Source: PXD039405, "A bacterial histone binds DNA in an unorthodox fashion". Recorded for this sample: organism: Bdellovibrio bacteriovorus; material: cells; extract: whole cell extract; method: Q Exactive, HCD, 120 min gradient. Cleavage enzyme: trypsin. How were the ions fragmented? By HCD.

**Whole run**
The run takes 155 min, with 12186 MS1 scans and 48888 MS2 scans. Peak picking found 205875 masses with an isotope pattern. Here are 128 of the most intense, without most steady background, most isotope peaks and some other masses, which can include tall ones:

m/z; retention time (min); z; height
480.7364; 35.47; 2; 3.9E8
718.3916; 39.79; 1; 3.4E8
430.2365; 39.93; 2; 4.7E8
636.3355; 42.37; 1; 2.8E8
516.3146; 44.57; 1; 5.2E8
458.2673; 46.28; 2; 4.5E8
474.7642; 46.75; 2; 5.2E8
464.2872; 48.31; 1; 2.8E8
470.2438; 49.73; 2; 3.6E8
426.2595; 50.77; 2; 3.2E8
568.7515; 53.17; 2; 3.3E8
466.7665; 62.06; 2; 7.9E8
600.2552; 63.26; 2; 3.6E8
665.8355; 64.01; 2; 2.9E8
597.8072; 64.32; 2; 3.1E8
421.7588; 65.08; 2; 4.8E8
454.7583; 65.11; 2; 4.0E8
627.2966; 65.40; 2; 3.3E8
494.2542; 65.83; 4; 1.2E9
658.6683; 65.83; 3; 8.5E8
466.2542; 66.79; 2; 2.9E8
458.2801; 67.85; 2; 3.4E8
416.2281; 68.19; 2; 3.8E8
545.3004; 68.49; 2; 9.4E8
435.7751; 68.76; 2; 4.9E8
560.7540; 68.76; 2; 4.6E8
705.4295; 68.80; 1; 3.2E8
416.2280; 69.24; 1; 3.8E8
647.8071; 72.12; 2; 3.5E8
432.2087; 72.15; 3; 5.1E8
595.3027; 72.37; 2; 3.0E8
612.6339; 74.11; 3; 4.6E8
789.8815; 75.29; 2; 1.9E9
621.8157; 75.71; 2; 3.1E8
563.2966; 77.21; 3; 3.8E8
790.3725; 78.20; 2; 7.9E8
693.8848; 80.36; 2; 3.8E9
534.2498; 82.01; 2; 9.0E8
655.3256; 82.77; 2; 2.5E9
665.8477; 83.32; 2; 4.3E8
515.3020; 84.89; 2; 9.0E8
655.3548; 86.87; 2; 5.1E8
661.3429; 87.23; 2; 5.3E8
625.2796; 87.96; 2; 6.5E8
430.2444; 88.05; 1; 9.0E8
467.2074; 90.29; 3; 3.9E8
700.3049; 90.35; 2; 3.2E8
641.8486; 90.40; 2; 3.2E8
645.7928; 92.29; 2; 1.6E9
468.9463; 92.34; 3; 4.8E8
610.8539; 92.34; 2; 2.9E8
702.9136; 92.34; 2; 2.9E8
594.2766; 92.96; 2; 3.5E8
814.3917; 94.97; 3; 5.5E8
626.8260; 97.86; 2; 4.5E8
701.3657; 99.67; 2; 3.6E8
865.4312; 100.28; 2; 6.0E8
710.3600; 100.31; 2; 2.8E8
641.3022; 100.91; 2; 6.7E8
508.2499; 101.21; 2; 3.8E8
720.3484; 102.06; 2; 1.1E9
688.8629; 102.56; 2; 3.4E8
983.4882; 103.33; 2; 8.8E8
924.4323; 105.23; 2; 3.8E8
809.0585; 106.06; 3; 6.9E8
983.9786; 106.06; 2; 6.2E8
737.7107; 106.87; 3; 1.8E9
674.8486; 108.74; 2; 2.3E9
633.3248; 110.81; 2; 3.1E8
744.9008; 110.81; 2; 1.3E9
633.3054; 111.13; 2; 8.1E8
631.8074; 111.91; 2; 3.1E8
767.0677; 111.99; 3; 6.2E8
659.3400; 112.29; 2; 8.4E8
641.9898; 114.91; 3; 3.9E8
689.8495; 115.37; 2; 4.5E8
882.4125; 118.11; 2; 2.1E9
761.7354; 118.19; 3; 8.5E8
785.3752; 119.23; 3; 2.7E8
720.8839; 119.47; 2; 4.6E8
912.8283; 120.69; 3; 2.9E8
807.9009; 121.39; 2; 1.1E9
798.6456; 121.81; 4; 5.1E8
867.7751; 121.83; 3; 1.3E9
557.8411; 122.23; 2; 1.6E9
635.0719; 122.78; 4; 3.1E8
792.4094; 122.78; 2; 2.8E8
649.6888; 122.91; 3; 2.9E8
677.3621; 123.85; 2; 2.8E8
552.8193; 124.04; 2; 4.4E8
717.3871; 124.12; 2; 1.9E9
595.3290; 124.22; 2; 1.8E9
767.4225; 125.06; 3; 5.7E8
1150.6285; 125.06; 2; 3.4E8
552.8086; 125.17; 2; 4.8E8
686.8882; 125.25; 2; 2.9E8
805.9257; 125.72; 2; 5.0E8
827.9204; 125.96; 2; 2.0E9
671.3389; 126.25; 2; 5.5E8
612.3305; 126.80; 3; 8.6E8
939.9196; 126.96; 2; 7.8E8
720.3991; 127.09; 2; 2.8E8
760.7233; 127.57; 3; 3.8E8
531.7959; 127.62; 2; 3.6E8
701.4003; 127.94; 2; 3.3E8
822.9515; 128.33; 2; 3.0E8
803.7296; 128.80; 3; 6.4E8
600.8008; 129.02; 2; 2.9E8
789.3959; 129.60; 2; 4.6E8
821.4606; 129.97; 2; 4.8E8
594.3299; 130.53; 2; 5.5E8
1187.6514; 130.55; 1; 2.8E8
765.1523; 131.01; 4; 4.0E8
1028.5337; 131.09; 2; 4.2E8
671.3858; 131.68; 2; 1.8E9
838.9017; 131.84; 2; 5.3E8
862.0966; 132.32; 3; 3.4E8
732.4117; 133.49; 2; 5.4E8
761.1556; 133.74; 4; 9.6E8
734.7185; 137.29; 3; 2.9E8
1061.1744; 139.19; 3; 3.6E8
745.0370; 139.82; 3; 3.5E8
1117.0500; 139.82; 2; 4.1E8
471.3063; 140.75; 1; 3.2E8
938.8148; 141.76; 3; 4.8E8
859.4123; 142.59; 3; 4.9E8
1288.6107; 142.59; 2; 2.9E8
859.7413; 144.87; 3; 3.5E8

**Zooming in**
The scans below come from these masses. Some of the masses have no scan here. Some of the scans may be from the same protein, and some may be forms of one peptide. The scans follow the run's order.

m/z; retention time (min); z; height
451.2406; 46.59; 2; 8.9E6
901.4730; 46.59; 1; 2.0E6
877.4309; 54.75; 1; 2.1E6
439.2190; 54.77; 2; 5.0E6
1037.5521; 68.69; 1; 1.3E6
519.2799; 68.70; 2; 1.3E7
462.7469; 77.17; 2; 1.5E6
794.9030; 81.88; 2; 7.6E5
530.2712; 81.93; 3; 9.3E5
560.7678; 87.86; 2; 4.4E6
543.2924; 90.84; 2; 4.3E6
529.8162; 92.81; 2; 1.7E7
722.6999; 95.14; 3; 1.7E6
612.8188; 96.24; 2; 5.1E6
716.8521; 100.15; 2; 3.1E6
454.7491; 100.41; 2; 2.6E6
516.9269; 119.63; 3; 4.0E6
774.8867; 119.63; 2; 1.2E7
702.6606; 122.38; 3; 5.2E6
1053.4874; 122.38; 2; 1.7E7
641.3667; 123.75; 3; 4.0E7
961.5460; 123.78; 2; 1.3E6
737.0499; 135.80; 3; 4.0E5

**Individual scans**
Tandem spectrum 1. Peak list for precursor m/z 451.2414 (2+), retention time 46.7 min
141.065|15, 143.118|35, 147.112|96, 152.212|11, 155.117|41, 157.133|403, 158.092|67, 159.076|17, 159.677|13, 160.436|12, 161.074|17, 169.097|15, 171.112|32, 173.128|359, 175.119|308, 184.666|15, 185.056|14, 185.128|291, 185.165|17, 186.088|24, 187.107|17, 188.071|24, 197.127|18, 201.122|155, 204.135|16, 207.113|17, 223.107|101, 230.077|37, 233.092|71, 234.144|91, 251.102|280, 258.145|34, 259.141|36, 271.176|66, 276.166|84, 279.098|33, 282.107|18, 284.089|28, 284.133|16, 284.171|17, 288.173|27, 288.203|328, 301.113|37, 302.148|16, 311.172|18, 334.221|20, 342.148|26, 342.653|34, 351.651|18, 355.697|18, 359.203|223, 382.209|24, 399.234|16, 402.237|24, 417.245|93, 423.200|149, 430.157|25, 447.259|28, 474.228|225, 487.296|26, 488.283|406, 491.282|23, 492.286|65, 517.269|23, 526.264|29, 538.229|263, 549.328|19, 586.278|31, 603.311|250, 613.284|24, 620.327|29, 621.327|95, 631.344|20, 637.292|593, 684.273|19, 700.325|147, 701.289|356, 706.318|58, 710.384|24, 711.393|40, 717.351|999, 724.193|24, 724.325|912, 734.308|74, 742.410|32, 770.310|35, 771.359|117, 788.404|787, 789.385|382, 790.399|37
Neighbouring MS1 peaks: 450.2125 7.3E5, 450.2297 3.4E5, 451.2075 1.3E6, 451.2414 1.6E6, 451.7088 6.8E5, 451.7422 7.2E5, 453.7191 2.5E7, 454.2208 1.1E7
What each peak is: [(175.119, "y1 +R"), (288.203, "y2 +L"), (417.245, "y3 +E"), (488.283, "y4 +A"), (603.311, "y5 +D"), (717.351, "y6 +N"), (185.128, "b2 +IA"), (158.092, "y1-NH3"), (399.234, "y3-H2O"), (586.278, "y5-NH3"), (700.325, "y6-NH3"), (771.359, "y7-NH3"), (157.133, "a2"), (271.176, "a3"), (186.088, "int(AN)"), (230.077, "int(ND)"), (301.113, "int(AND)"), (430.157, "int(NDAE)")]
Peptide call: IANDAELR (99%)
Source protein: S1 motif domain-containing protein (Bd0954, Q6MPA5)

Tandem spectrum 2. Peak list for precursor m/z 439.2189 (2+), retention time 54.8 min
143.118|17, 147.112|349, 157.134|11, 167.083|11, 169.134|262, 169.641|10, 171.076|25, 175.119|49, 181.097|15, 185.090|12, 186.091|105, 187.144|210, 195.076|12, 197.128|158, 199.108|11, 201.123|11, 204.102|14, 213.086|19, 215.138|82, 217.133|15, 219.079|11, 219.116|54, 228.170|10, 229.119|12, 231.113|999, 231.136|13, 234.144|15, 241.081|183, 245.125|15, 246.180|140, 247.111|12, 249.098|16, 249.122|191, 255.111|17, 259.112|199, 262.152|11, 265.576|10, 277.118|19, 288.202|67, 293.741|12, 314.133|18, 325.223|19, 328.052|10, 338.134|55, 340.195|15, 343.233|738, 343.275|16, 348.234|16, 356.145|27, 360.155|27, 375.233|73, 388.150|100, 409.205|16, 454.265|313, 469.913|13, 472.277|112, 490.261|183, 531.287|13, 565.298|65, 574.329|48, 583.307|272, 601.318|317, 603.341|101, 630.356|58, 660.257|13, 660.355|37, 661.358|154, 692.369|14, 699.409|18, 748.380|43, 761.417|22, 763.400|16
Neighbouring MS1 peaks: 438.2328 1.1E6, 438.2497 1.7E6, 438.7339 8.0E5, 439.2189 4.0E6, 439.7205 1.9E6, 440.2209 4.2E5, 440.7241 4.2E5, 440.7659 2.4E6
What each peak is: [(147.112, "y1 +K"), (246.180, "y2 +V"), (343.233, "y3 +P"), (472.277, "y4 +E"), (601.318, "y5 +E"), (748.380, "y6 +F"), (277.118, "b2 +EF"), (228.170, "y2-H2O"), (325.223, "y3-H2O"), (454.265, "y4-H2O"), (583.307, "y5-H2O"), (388.150, "b3-H2O"), (249.122, "a2"), (169.134, "int(PV-CO)"), (197.128, "int(PV)"), (338.134, "int(EEP-H2O)"), (356.145, "int(EEP)")]
Peptide call: EFEEPVK (99%)
Source protein: S1 motif domain-containing protein (Bd0954, Q6MPA5)

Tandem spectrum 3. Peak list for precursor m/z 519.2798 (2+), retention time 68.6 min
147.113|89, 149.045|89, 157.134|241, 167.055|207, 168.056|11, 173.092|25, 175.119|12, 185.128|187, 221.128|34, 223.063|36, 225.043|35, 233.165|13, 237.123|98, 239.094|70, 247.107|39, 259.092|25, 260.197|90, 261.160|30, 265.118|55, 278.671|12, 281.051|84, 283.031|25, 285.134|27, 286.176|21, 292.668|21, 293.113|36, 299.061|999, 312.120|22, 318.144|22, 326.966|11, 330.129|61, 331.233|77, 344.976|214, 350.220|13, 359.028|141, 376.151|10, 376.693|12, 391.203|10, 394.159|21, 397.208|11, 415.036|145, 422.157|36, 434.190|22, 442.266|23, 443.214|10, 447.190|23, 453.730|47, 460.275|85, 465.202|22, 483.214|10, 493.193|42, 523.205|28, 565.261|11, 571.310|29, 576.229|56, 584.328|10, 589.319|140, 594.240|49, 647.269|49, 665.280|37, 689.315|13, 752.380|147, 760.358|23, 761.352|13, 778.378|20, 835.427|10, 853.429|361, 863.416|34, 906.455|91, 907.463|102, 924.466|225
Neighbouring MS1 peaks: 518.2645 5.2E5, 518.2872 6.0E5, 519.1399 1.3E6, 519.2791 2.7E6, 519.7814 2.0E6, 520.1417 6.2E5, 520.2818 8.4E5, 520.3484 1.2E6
What each peak is: [(147.113, "y1 +K"), (260.197, "y2 +L"), (331.233, "y3 +A"), (460.275, "y4 +E"), (589.319, "y5 +E"), (752.380, "y6 +Y"), (376.693, "y6 2+"), (853.429, "y7 +T"), (924.466, "y8 +A"), (185.128, "b2 +IA"), (286.176, "b3 +T"), (442.266, "y4-H2O"), (571.310, "y5-H2O"), (835.427, "y7-H2O"), (906.455, "y8-H2O"), (453.730, "y8-H2O 2+"), (689.315, "b6-H2O"), (157.134, "a2"), (312.120, "int(EEA-H2O)"), (330.129, "int(EEA)"), (376.151, "int(TYE-H2O)"), (394.159, "int(TYE)"), (422.157, "int(YEE)"), (443.214, "int(EEAL)"), (493.193, "int(YEEA)"), (523.205, "int(TYEE)"), (907.463, "y8-H2O isotope")]
Peptide call: IATYEEALK (99%)
Source protein: S1 motif domain-containing protein (Bd0954, Q6MPA5)

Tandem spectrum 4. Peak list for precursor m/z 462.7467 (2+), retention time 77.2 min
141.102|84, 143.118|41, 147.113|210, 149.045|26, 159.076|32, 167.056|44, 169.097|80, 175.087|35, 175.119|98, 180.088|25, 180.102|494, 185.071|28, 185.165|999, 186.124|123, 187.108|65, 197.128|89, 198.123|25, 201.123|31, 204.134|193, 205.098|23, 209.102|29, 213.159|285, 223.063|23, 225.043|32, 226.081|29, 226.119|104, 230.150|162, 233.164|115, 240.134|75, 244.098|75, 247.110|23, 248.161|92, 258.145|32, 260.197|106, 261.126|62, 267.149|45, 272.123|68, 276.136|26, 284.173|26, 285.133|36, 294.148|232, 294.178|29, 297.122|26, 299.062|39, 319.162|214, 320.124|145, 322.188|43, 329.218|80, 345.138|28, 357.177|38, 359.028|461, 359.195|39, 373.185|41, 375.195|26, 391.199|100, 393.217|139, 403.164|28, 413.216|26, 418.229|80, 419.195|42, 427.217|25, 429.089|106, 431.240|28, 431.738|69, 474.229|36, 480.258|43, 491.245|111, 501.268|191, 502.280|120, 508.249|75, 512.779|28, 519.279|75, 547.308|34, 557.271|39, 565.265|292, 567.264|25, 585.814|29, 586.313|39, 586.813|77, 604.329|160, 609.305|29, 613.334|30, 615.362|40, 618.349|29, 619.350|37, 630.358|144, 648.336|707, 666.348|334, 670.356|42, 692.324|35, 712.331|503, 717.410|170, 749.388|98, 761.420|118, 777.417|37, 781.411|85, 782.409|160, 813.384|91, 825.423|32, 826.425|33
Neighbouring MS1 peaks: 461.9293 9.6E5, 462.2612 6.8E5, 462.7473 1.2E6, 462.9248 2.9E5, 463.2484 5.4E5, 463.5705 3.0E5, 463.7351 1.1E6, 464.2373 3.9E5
What each peak is: [(147.113, "y1 +K"), (294.148, "y2 +M(ox)"), (393.217, "y3 +V"), (508.249, "y4 +D"), (565.265, "y5 +G"), (712.331, "y6 +F"), (825.423, "y7 +L"), (413.216, "y7 2+"), (213.159, "b2 +VL"), (230.150, "y2-CH4SO"), (276.136, "y2-H2O"), (329.218, "y3-CH4SO"), (501.268, "y5-CH4SO"), (648.336, "y6-CH4SO"), (761.420, "y7-CH4SO"), (613.334, "b6-H2O"), (185.165, "a2"), (272.123, "int(GDV)"), (320.124, "int(FGD)"), (419.195, "int(FGDV)"), (826.425, "y7 isotope")]
Peptide call: VLFGDVM(ox)K (99%)
Source protein: S1 motif domain-containing protein (Bd0954, Q6MPA5)

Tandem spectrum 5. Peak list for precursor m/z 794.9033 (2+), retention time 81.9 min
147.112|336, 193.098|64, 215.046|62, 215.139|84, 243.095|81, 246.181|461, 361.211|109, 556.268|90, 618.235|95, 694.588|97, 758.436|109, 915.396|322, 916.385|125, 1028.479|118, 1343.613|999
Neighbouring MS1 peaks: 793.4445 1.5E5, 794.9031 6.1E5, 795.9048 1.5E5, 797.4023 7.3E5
What each peak is: [(147.112, "y1 +K"), (246.181, "y2 +V"), (361.211, "y3 +D"), (915.396, "b7"), (1028.479, "b8 +L"), (1343.613, "b11 +TVD"), (556.268, "b9-H2O 2+"), (215.139, "int(LT)")]
Peptide call: RGWQEEELTVDVK (90%)
Source protein: S1 motif domain-containing protein (Bd0954, Q6MPA5)

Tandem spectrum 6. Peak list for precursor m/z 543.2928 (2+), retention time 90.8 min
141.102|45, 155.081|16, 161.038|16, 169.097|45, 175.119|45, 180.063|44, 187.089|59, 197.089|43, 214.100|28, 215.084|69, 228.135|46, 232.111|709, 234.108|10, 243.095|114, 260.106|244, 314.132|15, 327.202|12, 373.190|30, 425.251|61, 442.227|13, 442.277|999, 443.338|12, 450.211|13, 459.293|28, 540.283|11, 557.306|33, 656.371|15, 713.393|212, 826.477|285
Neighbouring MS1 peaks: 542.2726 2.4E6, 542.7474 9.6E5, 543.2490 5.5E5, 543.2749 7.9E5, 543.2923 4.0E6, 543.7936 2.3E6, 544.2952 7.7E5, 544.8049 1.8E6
What each peak is: [(175.119, "y1 +R"), (442.277, "y4 +PGL"), (557.306, "y5 +D"), (656.371, "y6 +V"), (713.393, "y7 +G"), (826.477, "y8 +L"), (260.106, "b2 +C(cam)V"), (373.190, "b3 +L"), (425.251, "y4-NH3"), (540.283, "y5-NH3"), (232.111, "a2"), (155.081, "int(PG)")]
Peptide call: C(cam)VLGVDPGLR (99%)
Source protein: S1 motif domain-containing protein (Bd0954, Q6MPA5)

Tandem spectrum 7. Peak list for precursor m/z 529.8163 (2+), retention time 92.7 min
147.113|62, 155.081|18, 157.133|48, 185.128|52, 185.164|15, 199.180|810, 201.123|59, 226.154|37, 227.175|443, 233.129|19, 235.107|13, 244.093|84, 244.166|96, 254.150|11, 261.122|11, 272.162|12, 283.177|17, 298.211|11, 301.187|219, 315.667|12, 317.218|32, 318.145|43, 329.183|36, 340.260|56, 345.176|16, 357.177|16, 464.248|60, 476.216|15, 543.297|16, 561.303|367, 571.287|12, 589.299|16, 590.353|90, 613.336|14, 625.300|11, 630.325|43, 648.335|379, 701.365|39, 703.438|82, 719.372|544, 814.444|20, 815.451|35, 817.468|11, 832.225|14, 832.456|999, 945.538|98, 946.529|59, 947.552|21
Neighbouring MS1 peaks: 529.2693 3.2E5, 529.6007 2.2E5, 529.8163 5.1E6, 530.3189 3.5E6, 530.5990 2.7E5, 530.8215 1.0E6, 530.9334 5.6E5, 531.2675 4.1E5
What each peak is: [(147.113, "y1 +K"), (244.166, "y2 +P"), (301.187, "y3 +G"), (464.248, "y4 +Y"), (561.303, "y5 +P"), (648.335, "y6 +S"), (719.372, "y7 +A"), (832.456, "y8 +L"), (945.538, "y9 +L"), (227.175, "b2 +LL"), (340.260, "b3 +L"), (226.154, "y2-H2O"), (283.177, "y3-H2O"), (630.325, "y6-H2O"), (315.667, "y6-H2O 2+"), (701.365, "y7-H2O"), (814.444, "y8-H2O"), (199.180, "a2"), (155.081, "int(GP)"), (157.133, "int(LA-CO)"), (185.128, "int(LA)"), (233.129, "int(PY-CO)"), (254.150, "int(LAS-H2O)"), (261.122, "int(PY)"), (272.162, "int(LAS)"), (298.211, "int(LLA)"), (318.145, "int(PYG)")]
Peptide call: LLLASPYGPK (99%)
Source protein: S1 motif domain-containing protein (Bd0954, Q6MPA5)

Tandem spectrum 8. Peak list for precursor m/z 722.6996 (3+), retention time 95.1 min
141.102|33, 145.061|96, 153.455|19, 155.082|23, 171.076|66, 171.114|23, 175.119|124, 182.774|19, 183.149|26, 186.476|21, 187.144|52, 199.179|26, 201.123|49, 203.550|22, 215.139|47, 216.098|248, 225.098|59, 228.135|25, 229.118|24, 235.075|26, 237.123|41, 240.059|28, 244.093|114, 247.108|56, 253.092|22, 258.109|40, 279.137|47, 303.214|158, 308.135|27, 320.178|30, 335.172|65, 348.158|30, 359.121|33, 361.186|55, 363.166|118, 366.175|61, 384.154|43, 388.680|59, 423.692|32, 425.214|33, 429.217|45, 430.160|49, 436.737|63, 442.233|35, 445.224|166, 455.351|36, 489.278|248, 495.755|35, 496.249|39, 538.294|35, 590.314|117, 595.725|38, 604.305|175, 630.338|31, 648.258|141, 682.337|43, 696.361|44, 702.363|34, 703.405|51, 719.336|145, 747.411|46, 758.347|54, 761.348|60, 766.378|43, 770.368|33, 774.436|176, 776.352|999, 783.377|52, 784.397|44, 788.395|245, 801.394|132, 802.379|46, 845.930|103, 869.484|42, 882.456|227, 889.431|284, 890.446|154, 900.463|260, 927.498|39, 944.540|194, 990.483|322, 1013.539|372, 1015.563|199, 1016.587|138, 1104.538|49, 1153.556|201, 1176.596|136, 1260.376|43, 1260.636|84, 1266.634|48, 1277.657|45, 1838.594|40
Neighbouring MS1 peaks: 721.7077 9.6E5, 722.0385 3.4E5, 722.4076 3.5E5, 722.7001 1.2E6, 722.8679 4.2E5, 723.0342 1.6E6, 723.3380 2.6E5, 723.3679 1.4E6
What each peak is: [(303.214, "y2 +RK"), (489.278, "y4 +AD"), (604.305, "y5 +D"), (719.336, "y6 +D"), (776.352, "y7 +G"), (388.680, "y7 2+"), (889.431, "y8 +L"), (445.224, "y8 2+"), (990.483, "y9 +T"), (495.755, "y9 2+"), (1153.556, "y10 +Y"), (1266.634, "y11 +L"), (845.930, "y15 2+"), (145.061, "b2 +SG"), (216.098, "b3 +A"), (363.166, "b4 +F"), (801.394, "b8"), (900.463, "b9 +V"), (1013.539, "b10 +L"), (1176.596, "b11 +Y"), (1277.657, "b12 +T"), (758.347, "y7-H2O"), (682.337, "b7-H2O"), (783.377, "b8-H2O"), (882.456, "b9-H2O"), (335.172, "a4"), (171.114, "int(LG)"), (187.144, "int(TL-CO)"), (201.123, "int(IS)"), (215.139, "int(TL)"), (225.098, "int(SH)"), (359.121, "int(GDDA)"), (425.214, "int(SHTV)")]
Peptide call: SGAFISHTVLYTLGDDADRK (99%)
Source protein: S1 motif domain-containing protein (Bd0954, Q6MPA5)

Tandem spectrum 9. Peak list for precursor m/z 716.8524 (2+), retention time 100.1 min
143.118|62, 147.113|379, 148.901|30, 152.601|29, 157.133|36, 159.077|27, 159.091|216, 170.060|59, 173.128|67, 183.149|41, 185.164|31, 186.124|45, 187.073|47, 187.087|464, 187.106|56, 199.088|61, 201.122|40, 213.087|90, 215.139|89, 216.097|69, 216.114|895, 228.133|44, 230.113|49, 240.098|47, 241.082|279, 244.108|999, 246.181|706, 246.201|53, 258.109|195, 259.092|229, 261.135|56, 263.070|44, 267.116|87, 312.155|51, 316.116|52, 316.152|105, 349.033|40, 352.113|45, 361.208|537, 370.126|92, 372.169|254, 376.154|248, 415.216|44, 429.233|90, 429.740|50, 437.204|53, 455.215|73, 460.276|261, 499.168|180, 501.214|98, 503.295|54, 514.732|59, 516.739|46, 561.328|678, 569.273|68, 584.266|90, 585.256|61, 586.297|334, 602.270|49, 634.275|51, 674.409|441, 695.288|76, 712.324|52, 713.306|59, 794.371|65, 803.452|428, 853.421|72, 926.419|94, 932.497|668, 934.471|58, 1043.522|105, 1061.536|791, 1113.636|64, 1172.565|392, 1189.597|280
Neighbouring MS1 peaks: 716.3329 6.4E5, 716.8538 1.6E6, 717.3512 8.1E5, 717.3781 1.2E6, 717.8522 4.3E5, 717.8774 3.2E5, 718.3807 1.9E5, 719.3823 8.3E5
Relative to scan 5, the neutral mass is about 156.10 Da lighter. Recurring here: scan 5's y1, y2 and y3.
What each peak is: [(147.113, "y1 +K"), (246.181, "y2 +V"), (361.208, "y3 +D"), (460.276, "y4 +V"), (561.328, "y5 +T"), (674.409, "y6 +L"), (803.452, "y7 +E"), (932.497, "y8 +E"), (1061.536, "y9 +E"), (1189.597, "y10 +Q"), (244.108, "b2 +GW"), (372.169, "b3 +Q"), (501.214, "b4 +E"), (1043.522, "y9-H2O"), (1172.565, "y10-NH3"), (586.297, "y10-H2O 2+"), (216.114, "a2"), (173.128, "int(TV-CO)"), (201.122, "int(TV)"), (215.139, "int(LT)"), (230.113, "int(QE-CO)"), (240.098, "int(QE-H2O)"), (241.082, "int(EE-H2O)"), (258.109, "int(QE)"), (259.092, "int(EE)"), (316.152, "int(TVD)"), (415.216, "int(TVDV)"), (429.233, "int(LTVD)"), (159.091, "imm. W")]
Peptide call: GWQEEELTVDVK (99%)
Source protein: S1 motif domain-containing protein (Bd0954, Q6MPA5)

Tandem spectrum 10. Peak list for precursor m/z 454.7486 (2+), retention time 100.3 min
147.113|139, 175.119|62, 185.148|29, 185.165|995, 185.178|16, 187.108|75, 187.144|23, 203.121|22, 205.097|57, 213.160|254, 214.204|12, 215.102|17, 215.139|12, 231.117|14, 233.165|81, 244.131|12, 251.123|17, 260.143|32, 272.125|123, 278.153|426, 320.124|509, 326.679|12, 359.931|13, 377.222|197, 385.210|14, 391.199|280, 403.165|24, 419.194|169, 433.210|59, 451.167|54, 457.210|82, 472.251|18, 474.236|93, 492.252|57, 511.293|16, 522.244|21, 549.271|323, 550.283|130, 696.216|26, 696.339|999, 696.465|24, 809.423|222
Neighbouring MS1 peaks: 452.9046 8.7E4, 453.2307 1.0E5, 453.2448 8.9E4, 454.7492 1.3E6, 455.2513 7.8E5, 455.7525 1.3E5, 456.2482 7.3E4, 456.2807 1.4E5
Compared with scan 4, this peptide measures about 16.00 Da lighter. Recurring here: scan 4's b2 and y1. Moved by the same mass: that scan's y2 to 278.153, y3 to 377.222, y4 to 492.252, y5 to 549.271, y6 to 696.339.
What each peak is: [(147.113, "y1 +K"), (278.153, "y2 +M"), (377.222, "y3 +V"), (492.252, "y4 +D"), (549.271, "y5 +G"), (696.339, "y6 +F"), (809.423, "y7 +L"), (213.160, "b2 +VL"), (260.143, "y2-H2O"), (474.236, "y4-H2O"), (185.165, "a2"), (187.108, "int(DV-CO)"), (203.121, "int(VM-CO)"), (205.097, "int(FG)"), (215.102, "int(DV)"), (231.117, "int(VM)"), (272.125, "int(GDV)"), (320.124, "int(FGD)"), (403.165, "int(GDVM)"), (419.194, "int(FGDV)"), (433.210, "int(LFGD)")]
Peptide call: VLFGDVMK (99%)
Source protein: S1 motif domain-containing protein (Bd0954, Q6MPA5)

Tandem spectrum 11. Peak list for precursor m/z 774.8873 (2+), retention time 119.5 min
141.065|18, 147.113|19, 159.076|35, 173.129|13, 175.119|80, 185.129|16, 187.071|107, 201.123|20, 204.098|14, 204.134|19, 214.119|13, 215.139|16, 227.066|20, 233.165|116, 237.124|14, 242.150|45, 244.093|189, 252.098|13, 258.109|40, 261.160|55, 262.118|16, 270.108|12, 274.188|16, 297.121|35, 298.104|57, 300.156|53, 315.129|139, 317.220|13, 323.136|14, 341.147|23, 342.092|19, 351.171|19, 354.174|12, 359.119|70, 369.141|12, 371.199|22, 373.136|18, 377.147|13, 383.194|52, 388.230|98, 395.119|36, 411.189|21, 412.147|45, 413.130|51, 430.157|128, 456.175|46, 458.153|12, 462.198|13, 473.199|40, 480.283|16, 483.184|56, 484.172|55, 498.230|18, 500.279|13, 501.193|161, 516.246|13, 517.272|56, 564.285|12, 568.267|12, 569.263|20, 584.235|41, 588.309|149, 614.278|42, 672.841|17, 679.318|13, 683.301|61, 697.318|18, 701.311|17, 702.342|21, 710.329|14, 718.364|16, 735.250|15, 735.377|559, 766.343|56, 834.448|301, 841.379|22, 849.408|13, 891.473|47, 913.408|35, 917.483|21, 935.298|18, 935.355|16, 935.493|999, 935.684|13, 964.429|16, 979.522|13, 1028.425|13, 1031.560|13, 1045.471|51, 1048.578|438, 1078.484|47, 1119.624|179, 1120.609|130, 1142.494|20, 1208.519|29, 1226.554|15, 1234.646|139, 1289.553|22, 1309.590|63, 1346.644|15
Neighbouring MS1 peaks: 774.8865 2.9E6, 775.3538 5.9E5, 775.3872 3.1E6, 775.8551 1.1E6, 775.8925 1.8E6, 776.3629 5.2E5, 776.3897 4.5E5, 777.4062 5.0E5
What each peak is: [(175.119, "y1 +R"), (274.188, "y2 +V"), (388.230, "y3 +N"), (517.272, "y4 +E"), (588.309, "y5 +A"), (735.377, "y6 +F"), (834.448, "y7 +V"), (935.493, "y8 +T"), (1048.578, "y9 +I"), (1119.624, "y10 +A"), (1234.646, "y11 +D"), (187.071, "b2 +AD"), (315.129, "b3 +Q"), (430.157, "b4 +D"), (501.193, "b5 +A"), (614.278, "b6 +I"), (917.483, "y8-H2O"), (1031.560, "y9-NH3"), (297.121, "b3-H2O"), (298.104, "b3-NH3"), (412.147, "b4-H2O"), (413.130, "b4-NH3"), (483.184, "b5-H2O"), (484.172, "b5-NH3"), (697.318, "b7-H2O"), (159.076, "a2"), (473.199, "a5"), (173.129, "int(TV-CO)"), (185.129, "int(AI)"), (201.123, "int(TV)"), (214.119, "int(NV)"), (215.139, "int(IT)"), (244.093, "int(DQ)"), (300.156, "int(DAI)"), (359.119, "int(DQD)"), (462.198, "int(FAEN)")]
Peptide call: ADQDAITVFAENVR (99%)
Source protein: S1 motif domain-containing protein (Bd0954, Q6MPA5)

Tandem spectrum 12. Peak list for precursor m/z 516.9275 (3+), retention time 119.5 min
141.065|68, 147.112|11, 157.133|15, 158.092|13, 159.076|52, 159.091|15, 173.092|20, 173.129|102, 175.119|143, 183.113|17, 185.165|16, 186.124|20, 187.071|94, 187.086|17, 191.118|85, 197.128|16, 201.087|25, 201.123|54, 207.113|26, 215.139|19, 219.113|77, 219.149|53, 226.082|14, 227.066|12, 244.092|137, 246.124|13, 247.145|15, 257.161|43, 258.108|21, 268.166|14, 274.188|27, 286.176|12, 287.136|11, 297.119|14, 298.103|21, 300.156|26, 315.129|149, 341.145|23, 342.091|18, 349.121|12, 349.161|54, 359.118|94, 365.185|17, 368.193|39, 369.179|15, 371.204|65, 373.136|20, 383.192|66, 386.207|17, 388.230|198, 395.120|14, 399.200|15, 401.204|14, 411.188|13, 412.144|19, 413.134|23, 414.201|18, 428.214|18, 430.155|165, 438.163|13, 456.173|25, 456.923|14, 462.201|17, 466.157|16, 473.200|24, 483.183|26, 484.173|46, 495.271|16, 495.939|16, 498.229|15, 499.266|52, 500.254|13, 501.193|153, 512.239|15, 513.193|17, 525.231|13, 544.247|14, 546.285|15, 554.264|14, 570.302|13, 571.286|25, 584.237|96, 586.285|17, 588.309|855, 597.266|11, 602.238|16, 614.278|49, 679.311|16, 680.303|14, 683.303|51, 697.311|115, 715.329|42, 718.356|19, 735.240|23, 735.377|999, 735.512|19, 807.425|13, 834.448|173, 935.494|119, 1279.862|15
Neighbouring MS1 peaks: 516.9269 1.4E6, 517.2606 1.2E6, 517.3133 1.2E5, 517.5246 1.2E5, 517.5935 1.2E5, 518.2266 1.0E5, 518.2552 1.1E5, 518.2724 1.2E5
The same neutral mass as scan 11, in a different charge state and at about the same time. The peaks in common include scan 11's b6, y1, y2, y3, y5, y6, y7 and y8.
What each peak is: [(175.119, "y1 +R"), (274.188, "y2 +V"), (388.230, "y3 +N"), (588.309, "y5 +AE"), (735.377, "y6 +F"), (368.193, "y6 2+"), (834.448, "y7 +V"), (935.494, "y8 +T"), (187.071, "b2 +AD"), (315.129, "b3 +Q"), (430.155, "b4 +D"), (501.193, "b5 +A"), (614.278, "b6 +I"), (715.329, "b7 +T"), (158.092, "y1-NH3"), (257.161, "y2-NH3"), (371.204, "y3-NH3"), (499.266, "y4-H2O"), (570.302, "y5-H2O"), (571.286, "y5-NH3"), (718.356, "y6-NH3"), (297.119, "b3-H2O"), (298.103, "b3-NH3"), (412.144, "b4-H2O"), (413.134, "b4-NH3"), (483.183, "b5-H2O"), (697.311, "b7-H2O"), (159.076, "a2"), (287.136, "a3"), (473.200, "a5"), (586.285, "a6"), (173.092, "int(AE-CO)"), (173.129, "int(TV-CO)"), (183.113, "int(TV-H2O)"), (191.118, "int(FA-CO)"), (197.128, "int(IT-H2O)"), (201.087, "int(AE)"), (201.123, "int(TV)"), (215.139, "int(IT)"), (219.113, "int(FA)"), (219.149, "int(VF-CO)"), (244.092, "int(DQ)"), (247.145, "int(VF)"), (268.166, "int(AIT-H2O)"), (286.176, "int(AIT)"), (300.156, "int(DAI)"), (359.118, "int(DQD)"), (401.204, "int(DAIT)"), (414.201, "int(AENV)"), (428.214, "int(QDAI)"), (462.201, "int(FAEN)")]
Peptide call: ADQDAITVFAENVR (99%)
Source protein: S1 motif domain-containing protein (Bd0954, Q6MPA5)

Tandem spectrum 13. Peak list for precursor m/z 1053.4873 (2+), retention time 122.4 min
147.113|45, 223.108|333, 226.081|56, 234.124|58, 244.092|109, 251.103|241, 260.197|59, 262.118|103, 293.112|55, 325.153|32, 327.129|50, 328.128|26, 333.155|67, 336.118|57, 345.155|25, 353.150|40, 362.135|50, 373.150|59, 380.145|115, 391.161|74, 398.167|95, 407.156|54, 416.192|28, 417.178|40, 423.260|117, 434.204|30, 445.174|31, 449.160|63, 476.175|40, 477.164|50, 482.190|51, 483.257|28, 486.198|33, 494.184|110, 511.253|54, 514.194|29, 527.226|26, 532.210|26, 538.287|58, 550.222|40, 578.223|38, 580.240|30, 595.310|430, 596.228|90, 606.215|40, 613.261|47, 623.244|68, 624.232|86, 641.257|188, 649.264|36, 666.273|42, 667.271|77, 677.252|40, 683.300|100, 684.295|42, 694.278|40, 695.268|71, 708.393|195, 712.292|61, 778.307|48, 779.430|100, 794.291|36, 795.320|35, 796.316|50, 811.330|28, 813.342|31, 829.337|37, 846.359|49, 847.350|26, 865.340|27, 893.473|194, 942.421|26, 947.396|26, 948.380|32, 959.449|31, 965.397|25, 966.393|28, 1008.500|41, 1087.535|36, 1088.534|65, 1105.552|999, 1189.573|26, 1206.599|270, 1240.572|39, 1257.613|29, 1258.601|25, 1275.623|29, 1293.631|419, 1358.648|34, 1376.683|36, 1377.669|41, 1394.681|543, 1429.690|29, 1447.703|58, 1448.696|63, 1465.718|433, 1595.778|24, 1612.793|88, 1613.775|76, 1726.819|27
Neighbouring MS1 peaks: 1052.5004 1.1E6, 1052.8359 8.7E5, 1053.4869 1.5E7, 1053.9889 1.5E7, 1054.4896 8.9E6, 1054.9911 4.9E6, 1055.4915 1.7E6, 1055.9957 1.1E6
What each peak is: [(147.113, "y1 +K"), (260.197, "y2 +L"), (423.260, "y3 +Y"), (538.287, "y4 +D"), (595.310, "y5 +G"), (708.393, "y6 +I"), (779.430, "y7 +A"), (893.473, "y8 +N"), (1008.500, "y9 +D"), (1105.552, "y10 +P"), (1206.599, "y11 +T"), (1293.631, "y12 +S"), (1394.681, "y13 +T"), (1465.718, "y14 +A"), (1612.793, "y15 +F"), (1726.819, "y16 +N"), (251.103, "b2 +SY"), (380.145, "b3 +E"), (494.184, "b4 +N"), (641.257, "b5 +F"), (712.292, "b6 +A"), (813.342, "b7 +T"), (1087.535, "y10-H2O"), (1088.534, "y10-NH3"), (1189.573, "y11-NH3"), (1275.623, "y12-H2O"), (1447.703, "y14-H2O"), (1448.696, "y14-NH3"), (362.135, "b3-H2O"), (476.175, "b4-H2O"), (477.164, "b4-NH3"), (623.244, "b5-H2O"), (624.232, "b5-NH3"), (694.278, "b6-H2O"), (695.268, "b6-NH3"), (796.316, "b7-NH3"), (223.108, "a2"), (613.261, "a5"), (684.295, "a6"), (226.081, "int(EN-H2O)"), (234.124, "int(NF-CO)"), (244.092, "int(EN)"), (262.118, "int(NF)"), (293.112, "int(YE)"), (327.129, "int(PDN)"), (333.155, "int(NFA)"), (336.118, "int(GDY)"), (373.150, "int(ENF-H2O)"), (391.161, "int(ENF)"), (398.167, "int(PDNA)"), (407.156, "int(YEN)"), (434.204, "int(NFAT)"), (511.253, "int(PDNAI)")]
Peptide call: SYENFATSTPDNAIGDYLK (99%)
Source protein: S1 motif domain-containing protein (Bd0954, Q6MPA5)

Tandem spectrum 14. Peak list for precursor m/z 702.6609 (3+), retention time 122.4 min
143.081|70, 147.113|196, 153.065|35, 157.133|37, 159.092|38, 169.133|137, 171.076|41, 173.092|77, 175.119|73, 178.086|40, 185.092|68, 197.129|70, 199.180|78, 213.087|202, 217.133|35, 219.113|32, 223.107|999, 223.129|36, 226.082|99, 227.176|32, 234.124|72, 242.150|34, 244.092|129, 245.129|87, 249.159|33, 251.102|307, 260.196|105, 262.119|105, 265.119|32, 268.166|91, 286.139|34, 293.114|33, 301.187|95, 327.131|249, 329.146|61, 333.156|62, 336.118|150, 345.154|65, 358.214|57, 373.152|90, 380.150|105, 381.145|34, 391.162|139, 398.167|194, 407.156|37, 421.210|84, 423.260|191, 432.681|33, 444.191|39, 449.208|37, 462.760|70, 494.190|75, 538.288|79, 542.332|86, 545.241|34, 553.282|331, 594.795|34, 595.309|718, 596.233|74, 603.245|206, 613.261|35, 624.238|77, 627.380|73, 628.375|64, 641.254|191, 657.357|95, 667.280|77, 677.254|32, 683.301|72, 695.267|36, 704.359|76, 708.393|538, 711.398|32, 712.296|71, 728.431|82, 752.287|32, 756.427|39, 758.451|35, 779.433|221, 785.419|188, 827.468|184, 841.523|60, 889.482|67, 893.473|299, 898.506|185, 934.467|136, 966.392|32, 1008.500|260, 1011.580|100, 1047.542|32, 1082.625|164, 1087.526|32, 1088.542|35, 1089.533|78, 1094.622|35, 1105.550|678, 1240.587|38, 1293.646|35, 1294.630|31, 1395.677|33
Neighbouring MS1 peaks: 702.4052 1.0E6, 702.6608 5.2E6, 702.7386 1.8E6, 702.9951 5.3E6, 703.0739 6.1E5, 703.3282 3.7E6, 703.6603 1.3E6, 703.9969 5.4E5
Same neutral mass as scan 13, at another charge and at about the same time. Shared peaks include that scan's y4, y5, y6, y7, y8, y9, y10 and y12.
What each peak is: [(147.113, "y1 +K"), (260.196, "y2 +L"), (423.260, "y3 +Y"), (538.288, "y4 +D"), (595.309, "y5 +G"), (708.393, "y6 +I"), (779.433, "y7 +A"), (893.473, "y8 +N"), (1008.500, "y9 +D"), (1105.550, "y10 +P"), (553.282, "y10 2+"), (1293.646, "y12 +ST"), (251.102, "b2 +SY"), (380.150, "b3 +E"), (494.190, "b4 +N"), (641.254, "b5 +F"), (712.296, "b6 +A"), (1087.526, "y10-H2O"), (1088.542, "y10-NH3"), (594.795, "y11-H2O 2+"), (624.238, "b5-NH3"), (695.267, "b6-NH3"), (223.107, "a2"), (613.261, "a5"), (173.092, "int(AT)"), (185.092, "int(PD-CO)"), (213.087, "int(PD)"), (219.113, "int(FA)"), (226.082, "int(EN-H2O)"), (234.124, "int(NF-CO)"), (242.150, "int(AIG)"), (244.092, "int(EN)"), (262.119, "int(NF)"), (265.119, "int(YE-CO)"), (286.139, "int(STP)"), (293.114, "int(YE)"), (327.131, "int(PDN)"), (333.156, "int(NFA)"), (336.118, "int(GDY)"), (373.152, "int(ENF-H2O)"), (391.162, "int(ENF)"), (398.167, "int(PDNA)"), (407.156, "int(YEN)")]
Peptide call: SYENFATSTPDNAIGDYLK (99%)
Source protein: S1 motif domain-containing protein (Bd0954, Q6MPA5)

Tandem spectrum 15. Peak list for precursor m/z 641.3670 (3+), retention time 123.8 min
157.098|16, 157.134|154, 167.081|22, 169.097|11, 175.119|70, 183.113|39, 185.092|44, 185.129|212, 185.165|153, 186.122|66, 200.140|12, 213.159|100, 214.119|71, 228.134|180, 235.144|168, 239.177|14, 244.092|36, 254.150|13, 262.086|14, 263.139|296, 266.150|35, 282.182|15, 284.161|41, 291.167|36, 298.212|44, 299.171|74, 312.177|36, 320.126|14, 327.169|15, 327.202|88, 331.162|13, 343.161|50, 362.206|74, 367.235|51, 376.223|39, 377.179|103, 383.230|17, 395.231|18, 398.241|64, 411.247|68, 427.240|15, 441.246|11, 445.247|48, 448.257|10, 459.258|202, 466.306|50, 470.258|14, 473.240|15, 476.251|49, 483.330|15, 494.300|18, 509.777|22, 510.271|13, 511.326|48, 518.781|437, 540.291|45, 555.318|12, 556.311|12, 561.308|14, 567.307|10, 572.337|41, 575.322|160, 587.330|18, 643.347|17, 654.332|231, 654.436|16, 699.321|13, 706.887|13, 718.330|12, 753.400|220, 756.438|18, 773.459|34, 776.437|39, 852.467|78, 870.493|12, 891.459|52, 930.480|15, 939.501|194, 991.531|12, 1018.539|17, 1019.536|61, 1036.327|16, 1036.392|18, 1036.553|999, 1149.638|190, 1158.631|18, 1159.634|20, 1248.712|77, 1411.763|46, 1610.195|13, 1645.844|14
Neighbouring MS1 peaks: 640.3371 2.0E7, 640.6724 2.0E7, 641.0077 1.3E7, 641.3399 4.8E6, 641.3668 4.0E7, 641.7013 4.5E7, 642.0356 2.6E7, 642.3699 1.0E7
What each peak is: [(175.119, "y1 +R"), (312.177, "y2 +H"), (411.247, "y3 +V"), (540.291, "y4 +E"), (654.332, "y5 +N"), (753.400, "y6 +V"), (852.467, "y7 +V"), (939.501, "y8 +S"), (470.258, "y8 2+"), (1036.553, "y9 +P"), (518.781, "y9 2+"), (1149.638, "y10 +L"), (575.322, "y10 2+"), (1248.712, "y11 +V"), (1411.763, "y12 +Y"), (185.129, "b2 +LA"), (298.212, "b3 +L"), (511.326, "b5 +NV"), (773.459, "b7 +YV"), (1018.539, "y9-H2O"), (1019.536, "y9-NH3"), (509.777, "y9-H2O 2+"), (510.271, "y9-NH3 2+"), (395.231, "b4-NH3"), (494.300, "b5-NH3"), (756.438, "b7-NH3"), (157.134, "a2"), (483.330, "a5"), (157.098, "int(PS-CO)"), (167.081, "int(PS-H2O)"), (185.092, "int(PS)"), (185.165, "int(VL-CO)"), (186.122, "int(NV-CO)"), (200.140, "int(LN-CO)"), (213.159, "int(VL)"), (214.119, "int(NV)"), (228.134, "int(LN)"), (235.144, "int(VY-CO)"), (244.092, "int(NE)"), (263.139, "int(VY)"), (266.150, "int(PSV-H2O)"), (284.161, "int(PSV)"), (299.171, "int(ALN)"), (327.202, "int(LNV)"), (343.161, "int(VNE)"), (362.206, "int(VYV)"), (376.223, "int(YVL)"), (377.179, "int(NVY)"), (383.230, "int(PSVV)"), (398.241, "int(ALNV)"), (476.251, "int(NVYV)")]
Peptide call: LALNVYVLPSVVNEVHR (99%)
Source protein: S1 motif domain-containing protein (Bd0954, Q6MPA5)

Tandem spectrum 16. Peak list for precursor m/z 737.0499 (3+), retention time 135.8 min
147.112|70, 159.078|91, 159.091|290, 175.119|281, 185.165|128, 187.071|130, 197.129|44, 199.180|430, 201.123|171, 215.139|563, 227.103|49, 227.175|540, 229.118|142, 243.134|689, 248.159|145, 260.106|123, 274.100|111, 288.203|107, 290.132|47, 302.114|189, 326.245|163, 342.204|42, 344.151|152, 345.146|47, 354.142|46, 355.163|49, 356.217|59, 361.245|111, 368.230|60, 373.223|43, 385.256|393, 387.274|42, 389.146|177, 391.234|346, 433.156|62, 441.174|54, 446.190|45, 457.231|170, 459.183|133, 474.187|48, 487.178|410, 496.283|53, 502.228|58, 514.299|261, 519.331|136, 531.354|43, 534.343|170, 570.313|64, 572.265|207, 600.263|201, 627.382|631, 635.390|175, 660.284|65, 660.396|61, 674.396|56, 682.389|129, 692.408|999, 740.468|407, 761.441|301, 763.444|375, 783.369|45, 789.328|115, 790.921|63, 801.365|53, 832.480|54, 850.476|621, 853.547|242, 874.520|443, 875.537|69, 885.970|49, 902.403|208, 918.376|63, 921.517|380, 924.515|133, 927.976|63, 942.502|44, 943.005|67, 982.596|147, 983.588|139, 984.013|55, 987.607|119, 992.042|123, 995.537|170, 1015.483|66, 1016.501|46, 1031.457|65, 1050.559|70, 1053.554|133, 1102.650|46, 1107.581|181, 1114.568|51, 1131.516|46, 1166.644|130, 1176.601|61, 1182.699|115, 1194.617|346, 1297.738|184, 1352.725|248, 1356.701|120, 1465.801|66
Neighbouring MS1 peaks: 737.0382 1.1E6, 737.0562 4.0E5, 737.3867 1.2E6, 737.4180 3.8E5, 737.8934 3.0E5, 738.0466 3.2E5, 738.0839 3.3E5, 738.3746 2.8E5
What each peak is: [(147.112, "y1 +K"), (391.234, "y3 +PF"), (519.331, "y4 +K"), (682.389, "y5 +Y"), (924.515, "y7 +EI"), (1053.554, "y8 +E"), (1166.644, "y9 +L"), (1352.725, "y11 +GE"), (1465.801, "y12 +L"), (790.921, "y13 2+ +D"), (984.013, "y16 2+ +LSW"), (243.134, "b2 +IE"), (356.217, "b3 +L"), (373.223, "y3-H2O"), (215.139, "a2"), (159.091, "imm. W")]
Peptide call: IELSWDLGELEEIYKPFK (99%)
Source protein: S1 motif domain-containing protein (Bd0954, Q6MPA5)
Probably co-isolated: ILVIDDDKDSLEILLEPLR, 3+, precursor 737.08. Ions: y1 175.119, b2 227.175, y2 288.203, b3 326.245, y3 385.256, y4 514.299, y5 627.382, y6 740.468, y7 853.547, y8 982.596, b10 1114.568, y11 1297.738

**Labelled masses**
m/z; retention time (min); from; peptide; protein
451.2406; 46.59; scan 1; IANDAELR; S1 motif domain-containing protein (Q6MPA5)
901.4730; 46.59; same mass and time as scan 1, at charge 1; IANDAELR; S1 motif domain-containing protein (Q6MPA5)
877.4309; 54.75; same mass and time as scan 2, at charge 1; EFEEPVK; S1 motif domain-containing protein (Q6MPA5)
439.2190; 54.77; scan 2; EFEEPVK; S1 motif domain-containing protein (Q6MPA5)
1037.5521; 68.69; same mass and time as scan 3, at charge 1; IATYEEALK; S1 motif domain-containing protein (Q6MPA5)
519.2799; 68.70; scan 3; IATYEEALK; S1 motif domain-containing protein (Q6MPA5)
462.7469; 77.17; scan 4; VLFGDVM(ox)K; S1 motif domain-containing protein (Q6MPA5)
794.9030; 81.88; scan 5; RGWQEEELTVDVK; S1 motif domain-containing protein (Q6MPA5)
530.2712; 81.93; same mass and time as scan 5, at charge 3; RGWQEEELTVDVK; S1 motif domain-containing protein (Q6MPA5)
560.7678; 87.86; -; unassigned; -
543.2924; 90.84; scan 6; C(cam)VLGVDPGLR; S1 motif domain-containing protein (Q6MPA5)
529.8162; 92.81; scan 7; LLLASPYGPK; S1 motif domain-containing protein (Q6MPA5)
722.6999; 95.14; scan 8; SGAFISHTVLYTLGDDADRK; S1 motif domain-containing protein (Q6MPA5)
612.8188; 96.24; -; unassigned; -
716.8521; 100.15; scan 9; GWQEEELTVDVK; S1 motif domain-containing protein (Q6MPA5)
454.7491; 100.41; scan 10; VLFGDVMK; S1 motif domain-containing protein (Q6MPA5)
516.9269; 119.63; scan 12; ADQDAITVFAENVR; S1 motif domain-containing protein (Q6MPA5)
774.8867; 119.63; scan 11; ADQDAITVFAENVR; S1 motif domain-containing protein (Q6MPA5)
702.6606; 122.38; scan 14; SYENFATSTPDNAIGDYLK; S1 motif domain-containing protein (Q6MPA5)
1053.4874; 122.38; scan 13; SYENFATSTPDNAIGDYLK; S1 motif domain-containing protein (Q6MPA5)
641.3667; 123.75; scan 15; LALNVYVLPSVVNEVHR; S1 motif domain-containing protein (Q6MPA5)
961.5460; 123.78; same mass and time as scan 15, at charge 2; LALNVYVLPSVVNEVHR; S1 motif domain-containing protein (Q6MPA5)
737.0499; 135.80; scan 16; IELSWDLGELEEIYKPFK; S1 motif domain-containing protein (Q6MPA5)

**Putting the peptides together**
- Scans 1, 2, 3, 4, 5, 6, 7, 8, 9, 10, 11, 12, 13, 14, 15 and 16: 13 peptides of S1 motif domain-containing protein (Bd0954, Q6MPA5). These scans cover residues 91-108, 158-166, 176-183, 215-221, 237-249, 258-276, 281-297, 303-316, 318-337, 348-367 and 370-377 of its 780 residues.